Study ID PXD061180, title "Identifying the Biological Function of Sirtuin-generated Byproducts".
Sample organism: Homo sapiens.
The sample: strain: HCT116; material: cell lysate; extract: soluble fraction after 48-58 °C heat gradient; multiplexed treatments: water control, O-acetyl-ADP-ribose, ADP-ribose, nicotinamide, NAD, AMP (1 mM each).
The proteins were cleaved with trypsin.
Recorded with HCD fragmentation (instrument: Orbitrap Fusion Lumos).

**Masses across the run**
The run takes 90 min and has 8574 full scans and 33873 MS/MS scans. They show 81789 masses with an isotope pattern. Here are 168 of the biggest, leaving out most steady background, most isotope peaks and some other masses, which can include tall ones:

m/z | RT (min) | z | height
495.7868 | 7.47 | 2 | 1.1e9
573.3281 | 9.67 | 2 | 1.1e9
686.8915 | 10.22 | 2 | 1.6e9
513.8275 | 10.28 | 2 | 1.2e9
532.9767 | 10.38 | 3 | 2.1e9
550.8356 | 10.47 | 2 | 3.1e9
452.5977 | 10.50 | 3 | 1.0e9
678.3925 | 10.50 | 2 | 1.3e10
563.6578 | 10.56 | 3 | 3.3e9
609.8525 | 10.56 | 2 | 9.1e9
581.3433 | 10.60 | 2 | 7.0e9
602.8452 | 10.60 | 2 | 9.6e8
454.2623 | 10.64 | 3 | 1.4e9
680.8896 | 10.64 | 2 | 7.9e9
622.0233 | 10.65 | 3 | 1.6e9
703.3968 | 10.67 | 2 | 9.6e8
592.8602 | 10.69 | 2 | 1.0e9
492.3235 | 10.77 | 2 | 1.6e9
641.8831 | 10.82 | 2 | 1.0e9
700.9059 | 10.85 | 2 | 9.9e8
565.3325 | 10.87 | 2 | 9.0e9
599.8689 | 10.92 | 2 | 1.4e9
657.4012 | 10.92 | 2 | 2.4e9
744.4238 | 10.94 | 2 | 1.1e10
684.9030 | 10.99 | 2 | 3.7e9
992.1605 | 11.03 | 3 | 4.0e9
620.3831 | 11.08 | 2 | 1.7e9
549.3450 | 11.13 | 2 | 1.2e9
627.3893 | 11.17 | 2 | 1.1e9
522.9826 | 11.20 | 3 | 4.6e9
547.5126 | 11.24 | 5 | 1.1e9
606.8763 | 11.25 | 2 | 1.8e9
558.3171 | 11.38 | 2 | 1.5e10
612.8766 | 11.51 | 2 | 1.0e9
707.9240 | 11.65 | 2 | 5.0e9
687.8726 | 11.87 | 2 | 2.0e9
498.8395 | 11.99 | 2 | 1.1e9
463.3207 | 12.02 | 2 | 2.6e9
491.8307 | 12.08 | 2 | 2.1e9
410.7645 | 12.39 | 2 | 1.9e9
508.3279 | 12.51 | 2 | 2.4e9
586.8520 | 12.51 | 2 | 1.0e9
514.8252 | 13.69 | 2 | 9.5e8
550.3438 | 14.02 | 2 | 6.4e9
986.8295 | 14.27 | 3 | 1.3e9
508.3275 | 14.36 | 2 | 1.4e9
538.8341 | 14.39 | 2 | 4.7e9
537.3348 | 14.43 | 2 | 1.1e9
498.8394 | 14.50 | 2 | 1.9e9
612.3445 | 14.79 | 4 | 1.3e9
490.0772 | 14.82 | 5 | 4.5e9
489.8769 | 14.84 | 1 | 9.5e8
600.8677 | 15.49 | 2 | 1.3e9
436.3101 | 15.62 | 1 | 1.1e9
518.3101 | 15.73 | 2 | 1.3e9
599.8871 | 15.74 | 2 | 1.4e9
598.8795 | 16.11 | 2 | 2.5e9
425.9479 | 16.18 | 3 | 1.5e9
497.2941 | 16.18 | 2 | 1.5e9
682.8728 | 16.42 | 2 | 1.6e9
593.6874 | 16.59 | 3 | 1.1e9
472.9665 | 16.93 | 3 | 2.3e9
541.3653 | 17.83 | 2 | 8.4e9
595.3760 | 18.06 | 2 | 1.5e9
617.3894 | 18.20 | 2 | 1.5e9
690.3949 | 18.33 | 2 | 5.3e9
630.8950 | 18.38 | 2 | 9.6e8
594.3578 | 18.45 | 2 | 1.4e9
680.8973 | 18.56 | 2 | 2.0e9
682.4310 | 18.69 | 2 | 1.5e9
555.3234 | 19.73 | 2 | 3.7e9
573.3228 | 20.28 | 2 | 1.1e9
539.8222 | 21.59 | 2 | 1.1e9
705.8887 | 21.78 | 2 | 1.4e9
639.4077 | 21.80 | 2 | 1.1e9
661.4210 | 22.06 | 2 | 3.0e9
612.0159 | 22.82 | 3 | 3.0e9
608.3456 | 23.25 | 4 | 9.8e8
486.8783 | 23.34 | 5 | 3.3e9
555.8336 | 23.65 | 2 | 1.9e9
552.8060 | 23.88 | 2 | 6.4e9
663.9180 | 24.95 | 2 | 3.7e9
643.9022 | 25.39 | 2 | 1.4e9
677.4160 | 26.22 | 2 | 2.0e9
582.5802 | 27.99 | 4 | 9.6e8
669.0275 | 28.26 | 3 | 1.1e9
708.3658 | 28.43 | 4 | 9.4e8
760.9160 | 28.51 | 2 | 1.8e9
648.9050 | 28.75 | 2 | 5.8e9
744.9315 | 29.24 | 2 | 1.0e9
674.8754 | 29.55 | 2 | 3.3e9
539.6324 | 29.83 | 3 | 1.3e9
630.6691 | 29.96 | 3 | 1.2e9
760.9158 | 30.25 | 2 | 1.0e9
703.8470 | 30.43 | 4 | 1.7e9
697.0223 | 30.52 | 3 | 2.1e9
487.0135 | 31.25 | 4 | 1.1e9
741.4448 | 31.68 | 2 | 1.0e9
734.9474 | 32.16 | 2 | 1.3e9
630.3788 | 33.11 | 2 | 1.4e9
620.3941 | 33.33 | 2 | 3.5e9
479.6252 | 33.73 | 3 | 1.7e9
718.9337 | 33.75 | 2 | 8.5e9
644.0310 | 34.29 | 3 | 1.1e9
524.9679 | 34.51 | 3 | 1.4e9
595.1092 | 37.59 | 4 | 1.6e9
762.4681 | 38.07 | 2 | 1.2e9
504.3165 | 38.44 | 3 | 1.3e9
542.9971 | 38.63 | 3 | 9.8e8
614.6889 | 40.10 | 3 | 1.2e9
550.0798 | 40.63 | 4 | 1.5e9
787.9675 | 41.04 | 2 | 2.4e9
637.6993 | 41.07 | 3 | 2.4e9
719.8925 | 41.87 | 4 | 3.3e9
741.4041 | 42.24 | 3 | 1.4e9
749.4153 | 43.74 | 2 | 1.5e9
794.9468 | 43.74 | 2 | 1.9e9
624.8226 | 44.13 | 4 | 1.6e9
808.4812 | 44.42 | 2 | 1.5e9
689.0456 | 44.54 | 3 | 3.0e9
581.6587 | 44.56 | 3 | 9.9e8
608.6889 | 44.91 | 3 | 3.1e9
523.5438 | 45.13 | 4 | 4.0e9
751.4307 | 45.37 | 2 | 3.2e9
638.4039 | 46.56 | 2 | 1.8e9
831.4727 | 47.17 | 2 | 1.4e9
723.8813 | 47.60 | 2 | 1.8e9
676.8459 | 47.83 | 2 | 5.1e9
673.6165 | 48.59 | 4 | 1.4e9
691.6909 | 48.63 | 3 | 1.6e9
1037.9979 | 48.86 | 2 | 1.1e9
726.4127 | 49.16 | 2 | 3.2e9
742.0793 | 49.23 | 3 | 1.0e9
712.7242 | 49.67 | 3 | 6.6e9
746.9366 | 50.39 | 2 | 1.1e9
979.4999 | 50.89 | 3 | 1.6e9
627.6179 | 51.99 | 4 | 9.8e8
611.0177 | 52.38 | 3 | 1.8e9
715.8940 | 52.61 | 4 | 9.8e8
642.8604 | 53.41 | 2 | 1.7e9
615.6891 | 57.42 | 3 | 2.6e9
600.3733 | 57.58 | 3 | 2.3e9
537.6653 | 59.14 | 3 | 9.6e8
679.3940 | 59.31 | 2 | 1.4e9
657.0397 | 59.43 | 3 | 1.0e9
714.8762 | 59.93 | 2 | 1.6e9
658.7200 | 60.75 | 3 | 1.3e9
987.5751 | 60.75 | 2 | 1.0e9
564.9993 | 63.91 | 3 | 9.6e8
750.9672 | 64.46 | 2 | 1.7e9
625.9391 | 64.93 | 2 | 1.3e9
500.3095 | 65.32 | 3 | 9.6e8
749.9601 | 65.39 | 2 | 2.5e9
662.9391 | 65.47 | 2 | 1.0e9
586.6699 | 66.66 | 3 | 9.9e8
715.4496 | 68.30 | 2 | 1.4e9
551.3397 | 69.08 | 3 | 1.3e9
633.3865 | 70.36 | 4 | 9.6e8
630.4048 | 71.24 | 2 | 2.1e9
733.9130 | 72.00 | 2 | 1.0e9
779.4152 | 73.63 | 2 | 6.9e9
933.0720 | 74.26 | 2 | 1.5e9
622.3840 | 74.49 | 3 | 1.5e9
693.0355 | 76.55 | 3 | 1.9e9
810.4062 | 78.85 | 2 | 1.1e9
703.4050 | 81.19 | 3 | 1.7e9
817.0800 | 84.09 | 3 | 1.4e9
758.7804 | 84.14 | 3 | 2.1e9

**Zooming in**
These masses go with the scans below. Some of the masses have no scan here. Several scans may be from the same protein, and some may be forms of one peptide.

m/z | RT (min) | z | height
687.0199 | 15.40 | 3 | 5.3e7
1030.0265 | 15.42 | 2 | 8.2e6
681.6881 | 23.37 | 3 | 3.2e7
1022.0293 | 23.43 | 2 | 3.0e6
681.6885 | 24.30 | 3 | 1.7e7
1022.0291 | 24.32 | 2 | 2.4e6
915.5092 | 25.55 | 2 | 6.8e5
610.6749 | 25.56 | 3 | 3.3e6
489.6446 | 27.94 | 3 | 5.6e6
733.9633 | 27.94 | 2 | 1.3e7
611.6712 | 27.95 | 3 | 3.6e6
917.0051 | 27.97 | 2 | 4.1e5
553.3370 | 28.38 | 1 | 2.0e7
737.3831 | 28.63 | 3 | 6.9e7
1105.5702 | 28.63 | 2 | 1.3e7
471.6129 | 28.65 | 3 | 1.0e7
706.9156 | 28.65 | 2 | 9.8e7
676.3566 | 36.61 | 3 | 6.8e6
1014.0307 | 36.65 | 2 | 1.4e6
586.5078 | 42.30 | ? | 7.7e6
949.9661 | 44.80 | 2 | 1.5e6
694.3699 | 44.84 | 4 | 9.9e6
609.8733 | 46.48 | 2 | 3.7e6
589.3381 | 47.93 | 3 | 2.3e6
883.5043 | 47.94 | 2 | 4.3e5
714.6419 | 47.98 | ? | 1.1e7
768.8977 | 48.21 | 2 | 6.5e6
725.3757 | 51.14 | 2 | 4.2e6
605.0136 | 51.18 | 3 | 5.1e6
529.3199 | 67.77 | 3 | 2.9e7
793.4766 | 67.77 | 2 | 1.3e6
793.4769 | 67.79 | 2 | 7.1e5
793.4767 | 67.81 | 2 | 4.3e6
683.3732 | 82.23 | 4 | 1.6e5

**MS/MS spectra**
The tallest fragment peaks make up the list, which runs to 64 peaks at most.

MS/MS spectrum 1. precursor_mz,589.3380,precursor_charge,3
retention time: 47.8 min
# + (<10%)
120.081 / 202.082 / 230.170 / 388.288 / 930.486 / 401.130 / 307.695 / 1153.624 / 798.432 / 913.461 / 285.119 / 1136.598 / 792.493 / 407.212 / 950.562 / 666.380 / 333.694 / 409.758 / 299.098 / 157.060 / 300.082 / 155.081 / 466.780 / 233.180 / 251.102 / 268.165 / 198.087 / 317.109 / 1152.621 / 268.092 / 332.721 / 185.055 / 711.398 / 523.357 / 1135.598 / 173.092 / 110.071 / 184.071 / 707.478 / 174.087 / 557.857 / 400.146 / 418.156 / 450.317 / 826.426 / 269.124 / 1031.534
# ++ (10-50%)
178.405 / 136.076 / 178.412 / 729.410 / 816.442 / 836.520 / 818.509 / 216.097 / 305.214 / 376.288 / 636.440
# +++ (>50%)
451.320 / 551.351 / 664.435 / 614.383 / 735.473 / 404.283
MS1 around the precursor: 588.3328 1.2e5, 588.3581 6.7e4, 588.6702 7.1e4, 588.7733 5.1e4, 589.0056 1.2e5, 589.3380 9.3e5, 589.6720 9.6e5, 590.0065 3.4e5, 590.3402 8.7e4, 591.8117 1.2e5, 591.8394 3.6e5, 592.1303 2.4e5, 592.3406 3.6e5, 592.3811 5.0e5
Proposed peptide: (tmtpro)-VFLATNSDYK(tmtpro), 99%
Protein: Cytosolic purine 5'-nucleotidase (NT5C2, P49902)
Explained peaks: 451.320 -> y1 | 551.351 -> b2 | 664.435 -> b3 | 614.383 -> y2 | 735.473 -> b4 | 404.283 -> b1 | 136.076 -> imm. Y | 729.410 -> y3 | 816.442 -> y4 | 836.520 -> b5 | 818.509 -> b5-H2O | 216.097 -> internal TN | 305.214 -> whole tag | 376.288 -> a1 | 636.440 -> a3 | 120.081 -> imm. F | 202.082 -> internal NS | 930.486 -> y5 | 307.695 -> y2^2+ | 798.432 -> y4-H2O | 913.461 -> y5-NH3 | 1136.598 -> b8-NH3 13C | 950.562 -> b6 | 299.098 -> internal NSD-H2O | 155.081 -> internal AT-H2O | 198.087 -> internal TN-H2O | 317.109 -> internal NSD | 1152.621 -> b8 | 711.398 -> y3-H2O | 523.357 -> a2 | 1135.598 -> b8-NH3 | 173.092 -> internal AT | 184.071 -> internal NS-H2O | 707.478 -> a4 | 174.087 -> internal NS-CO | 418.156 -> internal TNSD | 1031.534 -> y6

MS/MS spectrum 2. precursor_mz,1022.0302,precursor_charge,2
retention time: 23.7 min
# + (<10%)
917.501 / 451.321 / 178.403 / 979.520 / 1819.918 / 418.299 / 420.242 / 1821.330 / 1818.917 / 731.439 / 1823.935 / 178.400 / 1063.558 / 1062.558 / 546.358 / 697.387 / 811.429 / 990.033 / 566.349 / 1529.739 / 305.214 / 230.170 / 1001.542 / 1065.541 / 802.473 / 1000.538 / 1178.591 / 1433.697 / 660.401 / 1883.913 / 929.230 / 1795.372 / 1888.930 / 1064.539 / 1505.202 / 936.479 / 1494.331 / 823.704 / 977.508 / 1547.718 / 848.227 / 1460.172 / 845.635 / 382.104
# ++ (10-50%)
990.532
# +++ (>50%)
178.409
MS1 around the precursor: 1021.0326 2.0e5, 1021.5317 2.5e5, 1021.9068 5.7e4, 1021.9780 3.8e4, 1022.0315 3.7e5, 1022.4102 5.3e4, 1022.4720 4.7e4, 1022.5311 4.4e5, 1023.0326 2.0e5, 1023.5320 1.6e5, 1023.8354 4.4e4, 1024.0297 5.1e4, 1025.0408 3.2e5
Proposed peptide: (tmtpro)-LQNAADM(ox)PANMDK(tmtpro), 99%
Protein: Cytosolic purine 5'-nucleotidase (NT5C2, P49902)
Explained peaks: 917.501 -> b6 | 451.321 -> y1 | 979.520 -> y6 | 418.299 -> b1 | 731.439 -> b4 | 1063.558 -> y7-CH4SO 13C | 1062.558 -> y7-CH4SO | 546.358 -> b2 | 697.387 -> y3 | 811.429 -> y4 | 990.033 -> parent-CH4SO^2+ | 566.349 -> y2 | 305.214 -> whole tag | 1001.542 -> b7-CH4SO 13C | 802.473 -> b5 | 1000.538 -> b7-CH4SO | 1433.697 -> y11-CH4SO | 660.401 -> b3 | 1064.539 -> b7

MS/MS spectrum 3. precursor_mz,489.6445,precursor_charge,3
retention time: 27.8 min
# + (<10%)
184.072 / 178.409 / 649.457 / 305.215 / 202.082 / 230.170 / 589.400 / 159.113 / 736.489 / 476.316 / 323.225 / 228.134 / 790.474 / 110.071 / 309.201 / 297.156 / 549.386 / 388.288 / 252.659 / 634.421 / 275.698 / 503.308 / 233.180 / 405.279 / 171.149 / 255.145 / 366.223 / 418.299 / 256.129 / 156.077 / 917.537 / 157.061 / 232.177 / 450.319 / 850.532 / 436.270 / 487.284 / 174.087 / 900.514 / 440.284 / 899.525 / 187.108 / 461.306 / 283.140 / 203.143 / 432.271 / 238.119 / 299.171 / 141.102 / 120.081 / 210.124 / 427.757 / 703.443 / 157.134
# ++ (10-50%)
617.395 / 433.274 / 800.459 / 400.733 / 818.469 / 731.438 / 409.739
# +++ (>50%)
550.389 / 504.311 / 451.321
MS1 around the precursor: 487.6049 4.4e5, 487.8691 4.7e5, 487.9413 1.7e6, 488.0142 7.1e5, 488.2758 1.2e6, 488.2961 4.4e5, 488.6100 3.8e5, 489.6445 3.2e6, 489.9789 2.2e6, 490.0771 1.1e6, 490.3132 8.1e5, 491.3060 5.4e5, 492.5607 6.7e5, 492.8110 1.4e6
Proposed peptide: (tmtpro)-QALNSVVK(tmtpro), 99%
Protein: TBC1 domain family member 23 (TBC1D23, Q9NUY8)
Explained peaks: 550.389 -> y2 | 504.311 -> b2 | 451.321 -> y1 | 617.395 -> b3 | 433.274 -> b1 | 800.459 -> b5-H2O | 818.469 -> b5 | 731.438 -> b4 | 184.072 -> internal NS-H2O | 649.457 -> y3 | 305.215 -> whole tag | 202.082 -> internal NS | 589.400 -> a3 | 159.113 -> internal SV-CO | 736.489 -> y4 | 476.316 -> a2 | 228.134 -> internal LN | 790.474 -> a5 | 275.698 -> y2^2+ | 405.279 -> a1 | 917.537 -> b6 | 850.532 -> y5 | 487.284 -> b2-NH3 | 174.087 -> internal NS-CO | 900.514 -> b6-NH3 | 899.525 -> b6-H2O | 187.108 -> internal SV | 299.171 -> internal ALN | 703.443 -> a4

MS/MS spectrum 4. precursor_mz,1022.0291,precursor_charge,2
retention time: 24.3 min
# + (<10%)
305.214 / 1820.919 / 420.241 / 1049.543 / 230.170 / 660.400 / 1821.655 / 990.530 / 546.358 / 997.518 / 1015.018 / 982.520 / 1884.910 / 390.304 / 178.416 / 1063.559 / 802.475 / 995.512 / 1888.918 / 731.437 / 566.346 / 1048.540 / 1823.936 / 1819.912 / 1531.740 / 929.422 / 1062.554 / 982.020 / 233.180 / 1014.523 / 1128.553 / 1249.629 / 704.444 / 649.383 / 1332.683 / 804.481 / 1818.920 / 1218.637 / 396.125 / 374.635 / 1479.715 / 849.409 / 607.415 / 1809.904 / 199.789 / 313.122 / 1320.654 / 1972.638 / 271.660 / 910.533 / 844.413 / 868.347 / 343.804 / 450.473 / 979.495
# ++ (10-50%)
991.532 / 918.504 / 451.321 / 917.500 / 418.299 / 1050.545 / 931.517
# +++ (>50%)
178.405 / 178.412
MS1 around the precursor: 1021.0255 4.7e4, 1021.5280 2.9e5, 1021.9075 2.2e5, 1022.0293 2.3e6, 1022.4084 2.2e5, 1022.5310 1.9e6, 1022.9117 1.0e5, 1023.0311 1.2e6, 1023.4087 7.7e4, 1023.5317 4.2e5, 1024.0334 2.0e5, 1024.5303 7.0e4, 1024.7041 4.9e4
The same precursor as scan 2. A modification may sit on another residue here, which would move the fragments between the two sites. Recurring here: scan 2's b1, b2, b3, b4, b5, b6, y1 and y2.
Proposed peptide: (tmtpro)-LQNAADMPANM(ox)DK(tmtpro), 99%
Protein: Cytosolic purine 5'-nucleotidase (NT5C2, P49902)
Explained peaks: 451.321 -> y1 | 917.500 -> b6 | 418.299 -> b1 | 931.517 -> y6-CH4SO | 305.214 -> whole tag | 660.400 -> b3 | 546.358 -> b2 | 390.304 -> a1 | 802.475 -> b5 | 995.512 -> y6 | 731.437 -> b4 | 566.346 -> y2 | 1048.540 -> b7 | 1062.554 -> y7-CH4SO | 649.383 -> y3-CH4SO

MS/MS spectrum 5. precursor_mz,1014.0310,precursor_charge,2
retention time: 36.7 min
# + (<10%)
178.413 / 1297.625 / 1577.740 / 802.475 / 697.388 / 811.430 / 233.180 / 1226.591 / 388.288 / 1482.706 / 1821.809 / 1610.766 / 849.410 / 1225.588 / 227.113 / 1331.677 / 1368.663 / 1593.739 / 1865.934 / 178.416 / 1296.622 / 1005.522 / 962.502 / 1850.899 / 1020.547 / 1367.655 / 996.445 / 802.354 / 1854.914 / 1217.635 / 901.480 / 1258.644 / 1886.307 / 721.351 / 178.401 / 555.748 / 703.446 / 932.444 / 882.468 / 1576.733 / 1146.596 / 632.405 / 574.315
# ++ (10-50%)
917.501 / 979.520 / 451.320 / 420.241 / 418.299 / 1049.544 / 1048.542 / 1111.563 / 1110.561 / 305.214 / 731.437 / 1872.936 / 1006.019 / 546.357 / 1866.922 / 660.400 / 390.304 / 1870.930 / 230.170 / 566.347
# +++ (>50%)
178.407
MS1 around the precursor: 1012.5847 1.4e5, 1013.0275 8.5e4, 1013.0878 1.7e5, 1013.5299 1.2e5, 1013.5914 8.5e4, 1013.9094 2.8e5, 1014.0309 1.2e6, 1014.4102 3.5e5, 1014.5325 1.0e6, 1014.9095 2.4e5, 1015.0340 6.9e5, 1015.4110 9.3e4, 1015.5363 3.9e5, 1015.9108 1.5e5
Against scan 4, the neutral mass is about 16.00 Da lighter. Recurring here: scan 4's b2, b3, b4, b5, b6, b7, y1 and y2. Shifted by that mass: scan 4's y6 to 979.520.
Proposed peptide: (tmtpro)-LQNAADMPANMDK(tmtpro), 99%
Protein: Cytosolic purine 5'-nucleotidase (NT5C2, P49902)
Explained peaks: 917.501 -> b6 | 979.520 -> y6 | 451.320 -> y1 | 418.299 -> b1 | 1049.544 -> b7 13C | 1048.542 -> b7 | 1111.563 -> y7 13C | 1110.561 -> y7 | 305.214 -> whole tag | 731.437 -> b4 | 546.357 -> b2 | 660.400 -> b3 | 390.304 -> a1 | 566.347 -> y2 | 802.475 -> b5 | 697.388 -> y3 | 811.430 -> y4 | 1226.591 -> y8 13C | 1225.588 -> y8 | 1368.663 -> y10 13C | 1296.622 -> y9 | 1005.522 -> parent-NH3^2+ | 962.502 -> y6-NH3 | 1020.547 -> a7 | 1367.655 -> y10 | 703.446 -> a4 | 882.468 -> y5 | 1576.733 -> b12 | 632.405 -> a3

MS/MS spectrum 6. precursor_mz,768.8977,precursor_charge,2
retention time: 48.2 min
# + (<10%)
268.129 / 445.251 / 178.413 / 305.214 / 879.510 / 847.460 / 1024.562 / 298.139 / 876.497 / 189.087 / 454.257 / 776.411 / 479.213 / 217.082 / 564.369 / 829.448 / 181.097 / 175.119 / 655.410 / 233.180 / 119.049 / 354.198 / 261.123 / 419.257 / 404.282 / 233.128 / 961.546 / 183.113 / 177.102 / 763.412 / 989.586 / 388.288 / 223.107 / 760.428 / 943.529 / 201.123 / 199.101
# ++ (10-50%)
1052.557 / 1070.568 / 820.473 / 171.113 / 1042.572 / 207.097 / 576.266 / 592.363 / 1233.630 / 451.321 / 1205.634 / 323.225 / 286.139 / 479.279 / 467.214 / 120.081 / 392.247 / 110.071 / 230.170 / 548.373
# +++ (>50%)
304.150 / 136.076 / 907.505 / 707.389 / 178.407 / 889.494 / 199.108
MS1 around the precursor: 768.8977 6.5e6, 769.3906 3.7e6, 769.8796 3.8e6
Proposed peptide: (tmtpro)-SSLDLSYYPTS, 90%
Protein: Emerin (EMD, P50402)
Explained peaks: 304.150 -> y3 | 136.076 -> imm. Y | 907.505 -> b6 | 707.389 -> b4 | 889.494 -> b6-H2O | 199.108 -> internal PT | 1052.557 -> b7-H2O | 1070.568 -> b7 | 820.473 -> b5 | 171.113 -> internal PT-CO | 1042.572 -> a7 | 207.097 -> y2 | 592.363 -> b3 | 1233.630 -> b8 | 1205.634 -> a8 | 286.139 -> y3-H2O | 479.279 -> b2 | 467.214 -> y4 | 392.247 -> b1 | 305.214 -> whole tag | 879.510 -> a6 | 189.087 -> y2-H2O | 479.213 -> internal DLSY | 564.369 -> a3 | 181.097 -> internal PT-H2O | 261.123 -> internal YP | 233.128 -> internal YP-CO | 183.113 -> internal SL-H2O | 201.123 -> internal SL

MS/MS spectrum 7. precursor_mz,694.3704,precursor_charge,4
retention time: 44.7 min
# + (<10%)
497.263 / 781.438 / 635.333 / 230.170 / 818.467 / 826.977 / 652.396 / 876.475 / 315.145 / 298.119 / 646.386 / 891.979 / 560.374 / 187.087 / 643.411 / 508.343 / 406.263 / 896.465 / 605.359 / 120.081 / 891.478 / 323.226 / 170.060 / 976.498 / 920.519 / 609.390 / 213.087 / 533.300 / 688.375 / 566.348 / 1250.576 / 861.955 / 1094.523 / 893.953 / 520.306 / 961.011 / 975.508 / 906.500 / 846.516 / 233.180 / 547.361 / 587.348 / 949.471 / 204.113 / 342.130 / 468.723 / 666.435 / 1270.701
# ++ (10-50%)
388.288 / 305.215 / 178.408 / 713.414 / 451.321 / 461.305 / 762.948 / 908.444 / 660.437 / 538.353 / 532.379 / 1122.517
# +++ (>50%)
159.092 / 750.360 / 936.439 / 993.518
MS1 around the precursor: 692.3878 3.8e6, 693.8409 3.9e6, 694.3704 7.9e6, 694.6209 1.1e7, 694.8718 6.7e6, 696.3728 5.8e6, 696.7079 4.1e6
Proposed peptide: (tmtpro)-TNDDWWQVK(tmtpro)PDENSK(tmtpro), 99%
Protein: Rho GTPase-activating protein 12 (ARHGAP12, Q8IWW6)
Explained peaks: 159.092 -> imm. W | 750.360 -> b4 | 936.439 -> b5 | 993.518 -> y6 | 305.215 -> whole tag | 713.414 -> y7^2+ | 451.321 -> y1 | 762.948 -> y8^2+ | 908.444 -> a5 | 660.437 -> internal QVK(tmtpro) | 538.353 -> y2 | 532.379 -> internal VK(tmtpro) | 1122.517 -> b6 | 497.263 -> y6^2+ | 781.438 -> y4 | 635.333 -> b3 | 818.467 -> y9-NH3^2+ | 826.977 -> y9^2+ | 652.396 -> y3 | 315.145 -> internal WQ | 891.979 -> b9^2+ 13C | 406.263 -> b1 | 896.465 -> y5 | 891.478 -> b9^2+ | 976.498 -> y6-NH3 | 213.087 -> internal PD | 1250.576 -> b7 | 1094.523 -> a6 | 520.306 -> b2 | 975.508 -> y6-H2O | 846.516 -> internal WQVK(tmtpro) | 342.130 -> internal PDE

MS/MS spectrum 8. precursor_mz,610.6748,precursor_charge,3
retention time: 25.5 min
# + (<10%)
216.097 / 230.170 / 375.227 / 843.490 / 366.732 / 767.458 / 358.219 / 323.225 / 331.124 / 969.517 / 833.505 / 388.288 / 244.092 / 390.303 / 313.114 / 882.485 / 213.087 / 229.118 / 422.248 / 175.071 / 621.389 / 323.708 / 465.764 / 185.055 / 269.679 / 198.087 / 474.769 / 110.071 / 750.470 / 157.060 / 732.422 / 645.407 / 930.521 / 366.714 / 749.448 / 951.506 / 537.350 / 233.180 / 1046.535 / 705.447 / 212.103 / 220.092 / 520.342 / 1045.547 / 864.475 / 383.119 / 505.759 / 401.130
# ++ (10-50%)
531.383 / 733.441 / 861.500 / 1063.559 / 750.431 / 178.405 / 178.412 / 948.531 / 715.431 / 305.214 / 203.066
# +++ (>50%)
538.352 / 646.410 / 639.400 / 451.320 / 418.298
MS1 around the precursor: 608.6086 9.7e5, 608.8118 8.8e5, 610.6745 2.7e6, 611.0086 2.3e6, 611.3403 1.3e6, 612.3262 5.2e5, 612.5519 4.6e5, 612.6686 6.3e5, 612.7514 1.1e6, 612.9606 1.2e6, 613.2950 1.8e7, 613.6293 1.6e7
Proposed peptide: (tmtpro)-LLDSQSDQTSK(tmtpro), 99%
Protein: Exonuclease 1 (EXO1, Q9UQ84)
Explained peaks: 538.352 -> y2 | 646.410 -> b3 | 639.400 -> y3 | 451.320 -> y1 | 418.298 -> b1 | 531.383 -> b2 | 733.441 -> b4 | 861.500 -> b5 | 1063.559 -> b7 | 750.431 -> y4-NH3 | 948.531 -> b6 | 715.431 -> b4-H2O | 305.214 -> whole tag | 203.066 -> internal DS | 216.097 -> internal SQ | 375.227 -> y4-H2O^2+ | 843.490 -> b5-H2O | 767.458 -> y4 | 331.124 -> internal DSQ | 969.517 -> y6 | 833.505 -> a5 | 244.092 -> internal DQ | 390.303 -> a1 | 313.114 -> internal DSQ-H2O | 882.485 -> y5 | 229.118 -> internal LD | 175.071 -> internal DS-CO | 621.389 -> y3-H2O | 185.055 -> internal DS-H2O | 269.679 -> y2^2+ | 198.087 -> internal SQ-H2O | 930.521 -> b6-H2O | 749.448 -> y4-H2O | 951.506 -> y6-H2O | 1046.535 -> b7-NH3 | 705.447 -> a4 | 520.342 -> y2-H2O | 1045.547 -> b7-H2O | 864.475 -> y5-H2O

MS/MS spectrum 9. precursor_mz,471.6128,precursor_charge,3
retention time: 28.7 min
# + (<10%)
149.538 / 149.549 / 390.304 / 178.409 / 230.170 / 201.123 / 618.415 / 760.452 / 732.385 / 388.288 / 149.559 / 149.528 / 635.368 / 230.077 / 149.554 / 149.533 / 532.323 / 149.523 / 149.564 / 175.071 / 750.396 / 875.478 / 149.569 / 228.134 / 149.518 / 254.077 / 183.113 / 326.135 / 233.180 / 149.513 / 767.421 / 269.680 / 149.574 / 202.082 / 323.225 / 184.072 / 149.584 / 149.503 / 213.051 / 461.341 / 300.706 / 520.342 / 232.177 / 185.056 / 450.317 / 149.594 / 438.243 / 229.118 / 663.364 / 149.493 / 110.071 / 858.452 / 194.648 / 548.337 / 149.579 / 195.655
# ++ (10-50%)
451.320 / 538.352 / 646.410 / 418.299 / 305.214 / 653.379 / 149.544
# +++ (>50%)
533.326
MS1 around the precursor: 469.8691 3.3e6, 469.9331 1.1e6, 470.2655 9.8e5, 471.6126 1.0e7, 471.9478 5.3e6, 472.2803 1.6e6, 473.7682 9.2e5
Proposed peptide: (tmtpro)-LDLNDSK(tmtpro), 99%
Protein: Rho GTPase-activating protein 12 (ARHGAP12, Q8IWW6)
Explained peaks: 533.326 -> b2 | 451.320 -> y1 | 538.352 -> y2 | 646.410 -> b3 | 418.299 -> b1 | 305.214 -> whole tag | 653.379 -> y3 | 390.304 -> a1 | 201.123 -> internal DL-CO | 618.415 -> a3 | 760.452 -> b4 | 635.368 -> y3-H2O | 230.077 -> internal ND | 750.396 -> y4-NH3 | 875.478 -> b5 | 228.134 -> internal LN | 767.421 -> y4 | 269.680 -> y2^2+ | 202.082 -> internal ND-CO | 520.342 -> y2-H2O | 229.118 -> internal DL | 858.452 -> b5-NH3

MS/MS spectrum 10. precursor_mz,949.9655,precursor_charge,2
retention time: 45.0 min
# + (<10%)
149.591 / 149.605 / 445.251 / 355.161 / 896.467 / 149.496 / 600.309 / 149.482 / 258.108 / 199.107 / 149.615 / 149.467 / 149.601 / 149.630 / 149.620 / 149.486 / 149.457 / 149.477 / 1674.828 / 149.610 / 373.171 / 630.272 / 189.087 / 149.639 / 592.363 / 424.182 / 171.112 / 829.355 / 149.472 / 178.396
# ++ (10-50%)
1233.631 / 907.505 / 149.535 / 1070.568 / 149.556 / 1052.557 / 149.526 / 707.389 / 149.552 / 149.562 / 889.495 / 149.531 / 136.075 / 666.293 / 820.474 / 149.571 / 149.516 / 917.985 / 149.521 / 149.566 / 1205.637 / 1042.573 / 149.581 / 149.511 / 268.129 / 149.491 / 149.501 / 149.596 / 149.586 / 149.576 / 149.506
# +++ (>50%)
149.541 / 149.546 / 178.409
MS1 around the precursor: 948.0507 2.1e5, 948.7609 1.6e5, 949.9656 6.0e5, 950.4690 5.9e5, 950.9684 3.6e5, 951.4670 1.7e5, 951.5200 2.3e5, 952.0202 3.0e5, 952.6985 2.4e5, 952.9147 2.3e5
Compared with scan 6, this peptide measures about 362.14 Da heavier. The peaks in common include scan 6's b3, b4, b5, b6, b7 and b8. Moved by the same mass: scan 6's y3 to 666.293 (y7 here), y4 to 829.355 (y8 here).
Proposed peptide: (tmtpro)-SSLDLSYYPTSSSTS, 85%
Protein: Emerin (EMD, P50402)
Explained peaks: 1233.631 -> b8 | 907.505 -> b6 | 1070.568 -> b7 | 1052.557 -> b7-H2O | 707.389 -> b4 | 889.495 -> b6-H2O | 136.075 -> imm. Y | 666.293 -> y7 | 820.474 -> b5 | 1205.637 -> a8 | 1042.573 -> a7 | 1674.828 -> b13-H2O | 373.171 -> internal PTSS | 189.087 -> y2-H2O | 592.363 -> b3 | 829.355 -> y8

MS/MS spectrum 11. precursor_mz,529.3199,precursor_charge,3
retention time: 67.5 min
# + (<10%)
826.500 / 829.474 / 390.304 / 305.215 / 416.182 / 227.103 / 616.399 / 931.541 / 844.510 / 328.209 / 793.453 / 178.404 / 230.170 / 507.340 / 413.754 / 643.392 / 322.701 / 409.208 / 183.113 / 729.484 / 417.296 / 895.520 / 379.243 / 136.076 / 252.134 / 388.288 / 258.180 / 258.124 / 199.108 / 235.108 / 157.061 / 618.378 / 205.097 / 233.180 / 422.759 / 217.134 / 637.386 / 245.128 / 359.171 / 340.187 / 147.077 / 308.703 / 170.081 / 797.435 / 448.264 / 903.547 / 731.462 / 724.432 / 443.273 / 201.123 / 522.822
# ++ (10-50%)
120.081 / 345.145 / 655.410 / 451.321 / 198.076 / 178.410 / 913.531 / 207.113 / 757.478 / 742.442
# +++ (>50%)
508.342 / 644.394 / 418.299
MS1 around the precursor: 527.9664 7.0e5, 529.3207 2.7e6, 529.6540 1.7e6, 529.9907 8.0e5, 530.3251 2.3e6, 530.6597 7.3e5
Proposed peptide: (tmtpro)-LPELSSFGK(tmtpro), 99%
Protein: Rho GTPase-activating protein 12 (ARHGAP12, Q8IWW6)
Explained peaks: 508.342 -> y2 | 644.394 -> b3 | 418.299 -> b1 | 120.081 -> imm. F | 655.410 -> y3 | 451.321 -> y1 | 913.531 -> b6-H2O | 207.113 -> internal SF-CO | 757.478 -> b4 | 742.442 -> y4 | 826.500 -> b5-H2O | 829.474 -> y5 | 390.304 -> a1 | 305.215 -> whole tag | 227.103 -> internal PE | 616.399 -> a3 | 931.541 -> b6 | 844.510 -> b5 | 328.209 -> y3^2+ | 183.113 -> internal LS-H2O | 729.484 -> a4 | 199.108 -> internal PE-CO | 235.108 -> internal SF | 205.097 -> internal FG | 340.187 -> internal PEL | 903.547 -> a6 | 724.432 -> y4-H2O | 201.123 -> internal LS

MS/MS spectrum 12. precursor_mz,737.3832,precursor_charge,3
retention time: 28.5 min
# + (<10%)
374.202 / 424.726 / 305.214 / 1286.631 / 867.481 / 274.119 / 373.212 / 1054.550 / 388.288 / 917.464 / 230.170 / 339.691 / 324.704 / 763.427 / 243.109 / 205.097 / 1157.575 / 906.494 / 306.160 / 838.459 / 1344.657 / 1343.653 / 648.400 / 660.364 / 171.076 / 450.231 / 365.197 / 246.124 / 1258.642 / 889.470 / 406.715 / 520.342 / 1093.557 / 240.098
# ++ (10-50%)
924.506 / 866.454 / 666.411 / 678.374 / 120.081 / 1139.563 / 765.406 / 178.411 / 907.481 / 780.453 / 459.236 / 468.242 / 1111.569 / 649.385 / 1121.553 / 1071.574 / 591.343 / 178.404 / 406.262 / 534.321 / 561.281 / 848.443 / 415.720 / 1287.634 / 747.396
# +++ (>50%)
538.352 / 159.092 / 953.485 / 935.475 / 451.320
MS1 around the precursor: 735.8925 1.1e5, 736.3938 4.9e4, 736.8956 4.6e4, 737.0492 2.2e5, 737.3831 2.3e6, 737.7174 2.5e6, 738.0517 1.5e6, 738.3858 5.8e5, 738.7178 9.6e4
Proposed peptide: (tmtpro)-TQGSSTSWFGSNQSK(tmtpro), 99%
Protein: Rho GTPase-activating protein 12 (ARHGAP12, Q8IWW6)
Explained peaks: 538.352 -> y2 | 159.092 -> imm. W | 953.485 -> b7 | 935.475 -> b7-H2O | 451.320 -> y1 | 924.506 -> y6 | 866.454 -> b6 | 666.411 -> y3 | 678.374 -> b4 | 120.081 -> imm. F | 1139.563 -> b8 | 765.406 -> b5 | 907.481 -> y6-NH3 | 780.453 -> y4 | 1111.569 -> a8 | 649.385 -> y3-NH3 | 1121.553 -> b8-H2O | 1071.574 -> y7 | 591.343 -> b3 | 406.262 -> b1 | 534.321 -> b2 | 848.443 -> b6-H2O | 1287.634 -> b9 13C | 747.396 -> b5-H2O | 305.214 -> whole tag | 1286.631 -> b9 | 867.481 -> y5 | 274.119 -> internal SW | 1054.550 -> y7-NH3 | 324.704 -> y3-H2O^2+ | 763.427 -> y4-NH3 | 243.109 -> internal NQ | 205.097 -> internal FG | 906.494 -> y6-H2O | 838.459 -> a6 | 1344.657 -> b10 13C | 1343.653 -> b10 | 648.400 -> y3-H2O | 660.364 -> b4-H2O | 246.124 -> internal SW-CO | 1258.642 -> a9 | 520.342 -> y2-H2O

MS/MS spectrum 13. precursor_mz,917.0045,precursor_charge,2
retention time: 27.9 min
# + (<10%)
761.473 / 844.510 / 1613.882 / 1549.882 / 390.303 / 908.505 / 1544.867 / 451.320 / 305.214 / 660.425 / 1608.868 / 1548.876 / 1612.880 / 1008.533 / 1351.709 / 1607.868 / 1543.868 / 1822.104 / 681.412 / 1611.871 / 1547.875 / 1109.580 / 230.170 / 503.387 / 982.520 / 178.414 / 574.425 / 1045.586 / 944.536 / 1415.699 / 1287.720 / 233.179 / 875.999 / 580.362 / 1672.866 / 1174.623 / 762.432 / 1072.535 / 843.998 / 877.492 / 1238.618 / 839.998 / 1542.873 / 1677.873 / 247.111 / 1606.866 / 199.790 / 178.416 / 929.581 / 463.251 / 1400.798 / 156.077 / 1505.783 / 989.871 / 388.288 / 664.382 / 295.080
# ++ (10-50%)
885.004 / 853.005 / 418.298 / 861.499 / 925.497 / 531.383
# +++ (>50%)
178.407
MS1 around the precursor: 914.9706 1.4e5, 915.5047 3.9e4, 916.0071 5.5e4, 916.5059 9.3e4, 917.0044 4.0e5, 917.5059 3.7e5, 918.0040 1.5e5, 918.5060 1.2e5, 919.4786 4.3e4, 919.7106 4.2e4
Proposed peptide: (tmtpro)-IIETM(ox)PM(ox)TEK(tmtpro), 99%
Protein: Acyl-CoA-binding domain-containing protein 5 (ACBD5, Q5T8D3)
Explained peaks: 885.004 -> parent-CH4SO^2+ | 418.298 -> b1 | 861.499 -> y5-CH4SO | 925.497 -> y5 | 531.383 -> b2 | 761.473 -> b4 | 844.510 -> b5-CH4SO | 390.303 -> a1 | 908.505 -> b5 | 451.320 -> y1 | 305.214 -> whole tag | 660.425 -> b3 | 1008.533 -> y6-CH4SO | 1351.709 -> y9-CH4SO | 681.412 -> y3 | 1109.580 -> y7-CH4SO | 503.387 -> a2 | 1415.699 -> y9 | 580.362 -> y2 | 1072.535 -> y6 | 1238.618 -> y8-CH4SO | 463.251 -> y5^2+ | 664.382 -> y3-NH3

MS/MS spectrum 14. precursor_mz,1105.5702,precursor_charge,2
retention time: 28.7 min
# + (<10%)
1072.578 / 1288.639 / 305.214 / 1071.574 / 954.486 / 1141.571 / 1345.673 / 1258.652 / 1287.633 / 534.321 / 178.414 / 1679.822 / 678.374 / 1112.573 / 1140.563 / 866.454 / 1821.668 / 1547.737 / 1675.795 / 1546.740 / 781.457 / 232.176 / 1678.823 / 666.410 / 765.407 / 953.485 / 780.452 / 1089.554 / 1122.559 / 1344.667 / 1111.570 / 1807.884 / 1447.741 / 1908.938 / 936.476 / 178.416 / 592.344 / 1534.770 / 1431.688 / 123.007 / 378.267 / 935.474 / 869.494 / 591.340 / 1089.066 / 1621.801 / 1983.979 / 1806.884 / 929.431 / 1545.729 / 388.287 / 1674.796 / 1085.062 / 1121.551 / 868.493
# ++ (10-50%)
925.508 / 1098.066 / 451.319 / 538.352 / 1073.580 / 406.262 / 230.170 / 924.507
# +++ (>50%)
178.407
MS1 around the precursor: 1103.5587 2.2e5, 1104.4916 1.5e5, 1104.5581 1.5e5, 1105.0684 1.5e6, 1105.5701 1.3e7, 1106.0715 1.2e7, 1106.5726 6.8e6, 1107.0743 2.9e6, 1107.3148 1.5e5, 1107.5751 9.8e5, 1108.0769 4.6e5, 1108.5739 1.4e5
The same neutral mass as scan 12, at another charge and at about the same time. Shared peaks include scan 12's b6, b7, y1, y2, y3, y4, y6 and y7.
Proposed peptide: (tmtpro)-TQGSSTSWFGSNQSK(tmtpro), 99%
Protein: Rho GTPase-activating protein 12 (ARHGAP12, Q8IWW6)
Explained peaks: 451.319 -> y1 | 538.352 -> y2 | 1073.580 -> y7 13C2 | 406.262 -> b1 | 924.507 -> y6 | 1072.578 -> y7 13C | 305.214 -> whole tag | 1071.574 -> y7 | 534.321 -> b2 | 678.374 -> b4 | 866.454 -> b6 | 666.410 -> y3 | 765.407 -> b5 | 953.485 -> b7 | 780.452 -> y4 | 936.476 -> b7-H2O 13C | 378.267 -> a1 | 935.474 -> b7-H2O | 591.340 -> b3 | 1121.551 -> b8-H2O

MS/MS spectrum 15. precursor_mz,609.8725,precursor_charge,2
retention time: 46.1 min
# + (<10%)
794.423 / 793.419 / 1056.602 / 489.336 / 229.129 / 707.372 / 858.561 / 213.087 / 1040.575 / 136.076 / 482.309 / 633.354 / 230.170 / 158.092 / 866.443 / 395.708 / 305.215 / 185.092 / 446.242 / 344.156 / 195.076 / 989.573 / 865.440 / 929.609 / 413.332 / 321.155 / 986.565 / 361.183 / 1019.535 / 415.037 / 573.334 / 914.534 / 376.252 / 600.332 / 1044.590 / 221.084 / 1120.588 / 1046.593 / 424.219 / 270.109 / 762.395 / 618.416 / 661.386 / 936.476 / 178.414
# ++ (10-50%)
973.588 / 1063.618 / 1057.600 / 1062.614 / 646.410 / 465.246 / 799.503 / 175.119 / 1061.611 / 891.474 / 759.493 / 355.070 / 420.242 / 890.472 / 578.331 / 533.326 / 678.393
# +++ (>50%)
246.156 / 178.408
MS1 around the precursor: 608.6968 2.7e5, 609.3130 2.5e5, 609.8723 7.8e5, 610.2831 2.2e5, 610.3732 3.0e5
Proposed peptide: (tmtpro)-DLILVDAR, 99%
Protein: Cytosolic purine 5'-nucleotidase (NT5C2, P49902)
Explained peaks: 246.156 -> y2 | 973.588 -> b6 | 646.410 -> b3 | 799.503 -> y7 | 175.119 -> y1 | 759.493 -> b4 | 420.242 -> b1 | 533.326 -> b2 | 229.129 -> y2-NH3 | 858.561 -> b5 | 158.092 -> y1-NH3 | 305.215 -> whole tag | 344.156 -> y3-NH3 | 361.183 -> y3 | 573.334 -> y5 | 618.416 -> a3

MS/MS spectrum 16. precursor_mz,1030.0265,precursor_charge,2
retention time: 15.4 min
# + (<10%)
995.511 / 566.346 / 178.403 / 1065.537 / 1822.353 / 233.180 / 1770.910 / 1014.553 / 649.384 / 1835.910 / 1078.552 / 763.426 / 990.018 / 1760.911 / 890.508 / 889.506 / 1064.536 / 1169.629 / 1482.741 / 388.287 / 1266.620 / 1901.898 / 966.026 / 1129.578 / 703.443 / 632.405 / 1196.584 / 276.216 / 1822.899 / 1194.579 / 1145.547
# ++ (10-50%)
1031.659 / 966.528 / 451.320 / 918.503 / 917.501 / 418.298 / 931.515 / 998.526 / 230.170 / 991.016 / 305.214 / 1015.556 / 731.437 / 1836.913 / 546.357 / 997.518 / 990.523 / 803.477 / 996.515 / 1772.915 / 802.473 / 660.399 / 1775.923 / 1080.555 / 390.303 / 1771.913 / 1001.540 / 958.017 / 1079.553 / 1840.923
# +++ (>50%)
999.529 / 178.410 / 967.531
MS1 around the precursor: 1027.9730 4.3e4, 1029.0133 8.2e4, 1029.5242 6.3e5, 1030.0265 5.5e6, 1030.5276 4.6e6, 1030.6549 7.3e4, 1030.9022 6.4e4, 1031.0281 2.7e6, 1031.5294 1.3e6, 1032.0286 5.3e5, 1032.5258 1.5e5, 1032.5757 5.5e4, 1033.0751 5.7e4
Against scan 2, this peptide measures about 15.99 Da heavier. The peaks in common include scan 2's b2, b3, b4, b5, b6, b7, y1 and y2. Moved by the same mass: scan 2's y6 to 995.511.
Proposed peptide: (tmtpro)-LQNAADM(ox)PANM(ox)DK(tmtpro), 99%
Protein: Cytosolic purine 5'-nucleotidase (NT5C2, P49902)
Explained peaks: 451.320 -> y1 | 918.503 -> b6 13C | 917.501 -> b6 | 418.298 -> b1 | 931.515 -> y6-CH4SO | 305.214 -> whole tag | 731.437 -> b4 | 546.357 -> b2 | 802.473 -> b5 | 660.399 -> b3 | 390.303 -> a1 | 995.511 -> y6 | 566.346 -> y2 | 649.384 -> y3-CH4SO | 1078.552 -> y7-CH4SO | 763.426 -> y4-CH4SO | 890.508 -> a6 13C | 889.506 -> a6 | 1064.536 -> b7 | 703.443 -> a4 | 632.405 -> a3

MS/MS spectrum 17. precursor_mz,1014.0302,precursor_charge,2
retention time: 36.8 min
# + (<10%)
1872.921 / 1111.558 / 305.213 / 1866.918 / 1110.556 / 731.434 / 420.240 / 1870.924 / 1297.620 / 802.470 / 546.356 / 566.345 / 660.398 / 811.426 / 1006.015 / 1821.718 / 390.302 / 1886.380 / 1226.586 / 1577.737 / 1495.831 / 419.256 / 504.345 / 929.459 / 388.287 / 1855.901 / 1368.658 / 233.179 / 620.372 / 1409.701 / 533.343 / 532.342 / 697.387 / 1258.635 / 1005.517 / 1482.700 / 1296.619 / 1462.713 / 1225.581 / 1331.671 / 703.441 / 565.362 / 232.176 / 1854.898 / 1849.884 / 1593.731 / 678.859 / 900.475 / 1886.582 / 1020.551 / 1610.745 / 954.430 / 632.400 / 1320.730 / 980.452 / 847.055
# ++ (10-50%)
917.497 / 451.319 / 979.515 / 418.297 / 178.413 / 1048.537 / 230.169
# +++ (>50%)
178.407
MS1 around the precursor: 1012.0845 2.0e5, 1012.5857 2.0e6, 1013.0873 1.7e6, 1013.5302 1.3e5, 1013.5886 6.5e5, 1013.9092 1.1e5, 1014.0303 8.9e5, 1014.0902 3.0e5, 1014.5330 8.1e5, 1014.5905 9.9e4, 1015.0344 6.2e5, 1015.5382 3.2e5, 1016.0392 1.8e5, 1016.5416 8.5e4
The same precursor as scan 5 and at about the same time. Recurring here: scan 5's y1, y2, y3, y4, y6, y7, y8 and y9.
Proposed peptide: (tmtpro)-LQNAADMPANMDK(tmtpro), 99%
Protein: Cytosolic purine 5'-nucleotidase (NT5C2, P49902)
Explained peaks: 917.497 -> b6 | 451.319 -> y1 | 979.515 -> y6 | 418.297 -> b1 | 1048.537 -> b7 | 1111.558 -> y7 13C | 305.213 -> whole tag | 1110.556 -> y7 | 731.434 -> b4 | 802.470 -> b5 | 546.356 -> b2 | 566.345 -> y2 | 660.398 -> b3 | 811.426 -> y4 | 1006.015 -> parent-NH3^2+ 13C | 390.302 -> a1 | 697.387 -> y3 | 1005.517 -> parent-NH3^2+ | 1296.619 -> y9 | 1225.581 -> y8 | 703.441 -> a4 | 900.475 -> b6-NH3 | 632.400 -> a3

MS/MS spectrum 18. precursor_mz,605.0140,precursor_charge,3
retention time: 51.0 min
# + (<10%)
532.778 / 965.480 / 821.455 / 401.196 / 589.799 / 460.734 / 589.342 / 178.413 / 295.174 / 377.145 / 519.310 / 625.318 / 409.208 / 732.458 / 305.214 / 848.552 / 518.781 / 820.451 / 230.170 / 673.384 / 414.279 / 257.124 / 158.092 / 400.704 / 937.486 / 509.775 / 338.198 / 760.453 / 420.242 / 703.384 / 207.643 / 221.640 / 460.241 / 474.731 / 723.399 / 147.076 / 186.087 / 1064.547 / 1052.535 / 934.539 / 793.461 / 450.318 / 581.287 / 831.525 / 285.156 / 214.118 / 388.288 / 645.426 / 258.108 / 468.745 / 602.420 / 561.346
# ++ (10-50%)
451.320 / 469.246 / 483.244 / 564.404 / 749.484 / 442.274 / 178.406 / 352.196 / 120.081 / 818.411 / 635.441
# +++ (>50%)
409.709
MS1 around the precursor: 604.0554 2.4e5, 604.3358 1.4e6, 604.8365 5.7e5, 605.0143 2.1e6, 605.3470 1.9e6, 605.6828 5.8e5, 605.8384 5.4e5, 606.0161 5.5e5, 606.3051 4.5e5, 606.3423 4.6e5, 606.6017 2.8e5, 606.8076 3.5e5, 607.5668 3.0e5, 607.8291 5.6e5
Proposed peptide: (tmtpro)-HFNDFVNAIK(tmtpro), 99%
Protein: Rho GTPase-activating protein 12 (ARHGAP12, Q8IWW6)
Explained peaks: 409.709 -> b4^2+ | 451.320 -> y1 | 483.244 -> b5^2+ | 564.404 -> y2 | 749.484 -> y4 | 442.274 -> b1 | 352.196 -> b3^2+ | 120.081 -> imm. F | 818.411 -> b4 | 635.441 -> y3 | 532.778 -> b6^2+ | 965.480 -> b5 | 401.196 -> b4-NH3^2+ | 589.799 -> b7^2+ | 589.342 -> b2 | 295.174 -> b2^2+ | 377.145 -> internal FND | 625.318 -> b8^2+ | 732.458 -> y4-NH3 | 305.214 -> whole tag | 848.552 -> y5 | 414.279 -> a1 | 158.092 -> internal NA-CO | 400.704 -> b4-H2O^2+ | 937.486 -> a5 | 703.384 -> b3 | 221.640 -> b1^2+ | 474.731 -> b5-NH3^2+ | 186.087 -> internal NA | 1064.547 -> b6 | 581.287 -> b7-NH3^2+ | 831.525 -> y5-NH3 | 285.156 -> internal VNA | 214.118 -> internal VN | 561.346 -> a2

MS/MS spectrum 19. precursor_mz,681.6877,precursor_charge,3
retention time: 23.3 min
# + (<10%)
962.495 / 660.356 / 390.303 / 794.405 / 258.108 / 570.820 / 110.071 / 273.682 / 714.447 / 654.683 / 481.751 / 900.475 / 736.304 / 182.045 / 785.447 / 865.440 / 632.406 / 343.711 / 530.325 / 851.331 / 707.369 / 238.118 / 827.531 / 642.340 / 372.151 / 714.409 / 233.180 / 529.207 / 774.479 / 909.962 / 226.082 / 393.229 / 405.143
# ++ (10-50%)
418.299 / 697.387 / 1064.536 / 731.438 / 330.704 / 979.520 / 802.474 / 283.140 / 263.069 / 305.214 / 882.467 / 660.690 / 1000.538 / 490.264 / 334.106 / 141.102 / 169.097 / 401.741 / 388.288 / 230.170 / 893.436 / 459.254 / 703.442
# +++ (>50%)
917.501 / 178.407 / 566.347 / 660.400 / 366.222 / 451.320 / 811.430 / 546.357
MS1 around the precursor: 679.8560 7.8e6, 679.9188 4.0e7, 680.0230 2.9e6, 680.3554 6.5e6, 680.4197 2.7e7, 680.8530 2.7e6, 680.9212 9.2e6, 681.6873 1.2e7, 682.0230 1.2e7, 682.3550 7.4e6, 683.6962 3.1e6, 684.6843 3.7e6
Same neutral mass as scan 4, at another charge. A modification may sit on another residue here, which would move the fragments between the two sites. Shared peaks include scan 4's b1, b2, b3, b4, b5, b6, y1 and y2.
Proposed peptide: (tmtpro)-LQNAADM(ox)PANMDK(tmtpro), 99%
Protein: Cytosolic purine 5'-nucleotidase (NT5C2, P49902)
Explained peaks: 917.501 -> b6 | 566.347 -> y2 | 660.400 -> b3 | 451.320 -> y1 | 811.430 -> y4 | 546.357 -> b2 | 418.299 -> b1 | 697.387 -> y3 | 1064.536 -> b7 | 731.438 -> b4 | 979.520 -> y6 | 802.474 -> b5 | 283.140 -> internal PAN | 263.069 -> internal DM(ox) | 305.214 -> whole tag | 882.467 -> y5 | 660.690 -> parent-CH4SO^3+ 13C | 1000.538 -> b7-CH4SO | 490.264 -> y6^2+ | 334.106 -> internal ADM(ox) | 141.102 -> internal PA-CO | 169.097 -> internal PA | 703.442 -> a4 | 962.495 -> y6-NH3 | 660.356 -> parent-CH4SO^3+ | 390.303 -> a1 | 794.405 -> y4-NH3 | 258.108 -> internal AAD | 481.751 -> y6-NH3^2+ | 900.475 -> b6-NH3 | 785.447 -> b5-NH3 | 865.440 -> y5-NH3 | 632.406 -> a3 | 372.151 -> internal NAAD | 714.409 -> b4-NH3 | 529.207 -> internal PANMD | 774.479 -> a5 | 405.143 -> internal AADM(ox)

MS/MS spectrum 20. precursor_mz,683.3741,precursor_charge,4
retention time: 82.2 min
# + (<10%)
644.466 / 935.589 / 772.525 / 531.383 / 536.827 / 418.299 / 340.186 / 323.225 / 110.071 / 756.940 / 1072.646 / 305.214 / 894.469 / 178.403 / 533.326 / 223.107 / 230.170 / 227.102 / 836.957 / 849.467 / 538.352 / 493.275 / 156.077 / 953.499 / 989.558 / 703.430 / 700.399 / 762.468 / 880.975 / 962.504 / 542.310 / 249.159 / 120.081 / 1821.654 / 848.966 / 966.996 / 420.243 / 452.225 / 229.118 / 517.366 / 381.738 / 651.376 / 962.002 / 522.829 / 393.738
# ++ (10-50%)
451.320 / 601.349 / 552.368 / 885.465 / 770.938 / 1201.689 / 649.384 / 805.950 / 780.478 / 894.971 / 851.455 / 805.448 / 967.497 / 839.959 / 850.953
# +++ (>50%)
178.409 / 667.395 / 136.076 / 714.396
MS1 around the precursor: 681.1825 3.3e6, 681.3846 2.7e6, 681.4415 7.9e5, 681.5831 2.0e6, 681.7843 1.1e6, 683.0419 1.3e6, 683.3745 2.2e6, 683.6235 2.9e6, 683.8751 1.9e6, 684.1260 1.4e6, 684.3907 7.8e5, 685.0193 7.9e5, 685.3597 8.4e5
Proposed peptide: (tmtpro)-LLIQYHEPELC(cam)SYLDTK(tmtpro), 99%
Protein: TBC1 domain family member 23 (TBC1D23, Q9NUY8)
Explained peaks: 667.395 -> y3 | 136.076 -> imm. Y | 714.396 -> b9^2+ | 451.320 -> y1 | 601.349 -> b7^2+ | 552.368 -> y2 | 885.465 -> b12-H2O^2+ | 770.938 -> b10^2+ | 1201.689 -> b7 | 649.384 -> y3-H2O | 780.478 -> y4 | 894.971 -> b12^2+ 13C | 851.455 -> b11^2+ 13C | 850.953 -> b11^2+ | 644.466 -> b3 | 935.589 -> b5 | 772.525 -> b4 | 531.383 -> b2 | 536.827 -> b6^2+ | 418.299 -> b1 | 340.186 -> internal PEL | 110.071 -> imm. H | 1072.646 -> b6 | 305.214 -> whole tag | 894.469 -> b12^2+ | 227.102 -> internal EP | 762.468 -> y4-H2O | 966.996 -> b13-H2O^2+ | 229.118 -> internal LD | 381.738 -> y4-H2O^2+

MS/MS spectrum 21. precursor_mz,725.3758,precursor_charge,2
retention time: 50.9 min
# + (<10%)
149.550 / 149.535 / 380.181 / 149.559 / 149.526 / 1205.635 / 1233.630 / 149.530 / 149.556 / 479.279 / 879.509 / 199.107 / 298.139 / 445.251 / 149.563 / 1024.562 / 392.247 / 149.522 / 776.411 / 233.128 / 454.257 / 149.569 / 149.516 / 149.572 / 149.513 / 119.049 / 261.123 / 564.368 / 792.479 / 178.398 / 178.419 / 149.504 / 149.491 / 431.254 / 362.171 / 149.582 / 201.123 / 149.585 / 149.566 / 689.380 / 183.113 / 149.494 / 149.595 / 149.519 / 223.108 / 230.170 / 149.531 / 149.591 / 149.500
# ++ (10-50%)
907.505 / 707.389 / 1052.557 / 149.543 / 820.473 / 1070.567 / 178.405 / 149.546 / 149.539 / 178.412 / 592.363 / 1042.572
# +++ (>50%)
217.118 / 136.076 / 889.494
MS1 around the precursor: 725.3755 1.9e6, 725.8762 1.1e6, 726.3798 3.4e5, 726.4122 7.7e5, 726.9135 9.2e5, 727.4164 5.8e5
Compared with scan 6, the neutral mass is about 87.04 Da lighter. The peaks in common include that scan's b1, b2, b3, b4, b5, b6, b7 and b8.
Proposed peptide: (tmtpro)-SSLDLSYYPT, 99%
Protein: Emerin (EMD, P50402)
Explained peaks: 217.118 -> y2 | 136.076 -> imm. Y | 889.494 -> b6-H2O | 907.505 -> b6 | 707.389 -> b4 | 1052.557 -> b7-H2O | 820.473 -> b5 | 1070.567 -> b7 | 592.363 -> b3 | 1042.572 -> a7 | 380.181 -> y3 | 1205.635 -> a8 | 1233.630 -> b8 | 479.279 -> b2 | 879.509 -> a6 | 199.107 -> y2-H2O | 392.247 -> b1 | 233.128 -> internal YP-CO | 261.123 -> internal YP | 564.368 -> a3 | 792.479 -> a5 | 362.171 -> y3-H2O | 201.123 -> internal SL | 689.380 -> b4-H2O | 183.113 -> internal SL-H2O

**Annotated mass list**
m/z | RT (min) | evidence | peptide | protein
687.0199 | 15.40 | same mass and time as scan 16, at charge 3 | (tmtpro)-LQNAADM(ox)PANM(ox)DK(tmtpro) | NT5C2
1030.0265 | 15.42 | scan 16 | (tmtpro)-LQNAADM(ox)PANM(ox)DK(tmtpro) | NT5C2
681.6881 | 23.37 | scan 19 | (tmtpro)-LQNAADM(ox)PANMDK(tmtpro) | NT5C2
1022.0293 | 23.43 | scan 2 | (tmtpro)-LQNAADM(ox)PANMDK(tmtpro) | NT5C2
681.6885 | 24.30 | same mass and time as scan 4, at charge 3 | (tmtpro)-LQNAADMPANM(ox)DK(tmtpro) | NT5C2
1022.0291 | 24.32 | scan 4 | (tmtpro)-LQNAADMPANM(ox)DK(tmtpro) | NT5C2
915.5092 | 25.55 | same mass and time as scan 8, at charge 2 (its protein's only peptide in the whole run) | (tmtpro)-LLDSQSDQTSK(tmtpro) | EXO1 (rests on one peptide)
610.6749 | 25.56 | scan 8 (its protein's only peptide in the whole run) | (tmtpro)-LLDSQSDQTSK(tmtpro) | EXO1 (rests on one peptide)
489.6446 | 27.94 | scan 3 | (tmtpro)-QALNSVVK(tmtpro) | TBC1D23
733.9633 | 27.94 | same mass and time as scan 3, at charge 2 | (tmtpro)-QALNSVVK(tmtpro) | TBC1D23
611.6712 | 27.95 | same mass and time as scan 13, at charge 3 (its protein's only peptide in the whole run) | (tmtpro)-IIETM(ox)PM(ox)TEK(tmtpro) | ACBD5 (rests on one peptide)
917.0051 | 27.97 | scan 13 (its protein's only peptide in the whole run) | (tmtpro)-IIETM(ox)PM(ox)TEK(tmtpro) | ACBD5 (rests on one peptide)
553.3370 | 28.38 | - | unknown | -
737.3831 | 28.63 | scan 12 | (tmtpro)-TQGSSTSWFGSNQSK(tmtpro) | ARHGAP12
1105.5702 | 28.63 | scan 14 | (tmtpro)-TQGSSTSWFGSNQSK(tmtpro) | ARHGAP12
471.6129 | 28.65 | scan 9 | (tmtpro)-LDLNDSK(tmtpro) | ARHGAP12
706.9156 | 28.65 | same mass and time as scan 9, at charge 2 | (tmtpro)-LDLNDSK(tmtpro) | ARHGAP12
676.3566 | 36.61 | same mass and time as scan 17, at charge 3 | (tmtpro)-LQNAADMPANMDK(tmtpro) | NT5C2
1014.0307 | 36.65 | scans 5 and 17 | (tmtpro)-LQNAADMPANMDK(tmtpro) | NT5C2
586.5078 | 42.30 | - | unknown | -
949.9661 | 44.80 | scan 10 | (tmtpro)-SSLDLSYYPTSSSTS | EMD
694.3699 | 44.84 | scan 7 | (tmtpro)-TNDDWWQVK(tmtpro)PDENSK(tmtpro) | ARHGAP12
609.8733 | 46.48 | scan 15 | (tmtpro)-DLILVDAR | NT5C2
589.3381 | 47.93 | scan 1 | (tmtpro)-VFLATNSDYK(tmtpro) | NT5C2
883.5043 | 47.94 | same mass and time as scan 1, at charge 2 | (tmtpro)-VFLATNSDYK(tmtpro) | NT5C2
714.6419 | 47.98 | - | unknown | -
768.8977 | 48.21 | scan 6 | (tmtpro)-SSLDLSYYPTS | EMD
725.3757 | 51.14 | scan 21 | (tmtpro)-SSLDLSYYPT | EMD
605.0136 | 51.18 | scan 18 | (tmtpro)-HFNDFVNAIK(tmtpro) | ARHGAP12
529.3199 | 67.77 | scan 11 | (tmtpro)-LPELSSFGK(tmtpro) | ARHGAP12
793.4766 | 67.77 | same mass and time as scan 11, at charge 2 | (tmtpro)-LPELSSFGK(tmtpro) | ARHGAP12
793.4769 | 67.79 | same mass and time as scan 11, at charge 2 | (tmtpro)-LPELSSFGK(tmtpro) | ARHGAP12
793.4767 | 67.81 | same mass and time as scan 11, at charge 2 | (tmtpro)-LPELSSFGK(tmtpro) | ARHGAP12
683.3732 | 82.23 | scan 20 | (tmtpro)-LLIQYHEPELC(cam)SYLDTK(tmtpro) | TBC1D23

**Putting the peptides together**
- Scans 1, 2, 4, 5, 15, 16, 17 and 19: 3 peptides of Cytosolic purine 5'-nucleotidase (NT5C2, P49902). These scans cover residues 9-21, 245-254 and 284-291 of its 561 residues.
- Scans 3 and 20: 2 peptides of TBC1 domain family member 23 (TBC1D23, Q9NUY8). These scans cover residues 173-189 and 636-643 of its 699 residues.
- Scans 6, 10 and 21: 3 peptides of Emerin (EMD, P50402). These scans cover residues 175-189 of its 254 residues.
- Scans 7, 9, 11, 12, 14 and 18: 5 peptides of Rho GTPase-activating protein 12 (ARHGAP12, Q8IWW6). These scans cover residues 46-60, 110-118, 503-517, 713-719 and 746-755 of its 846 residues.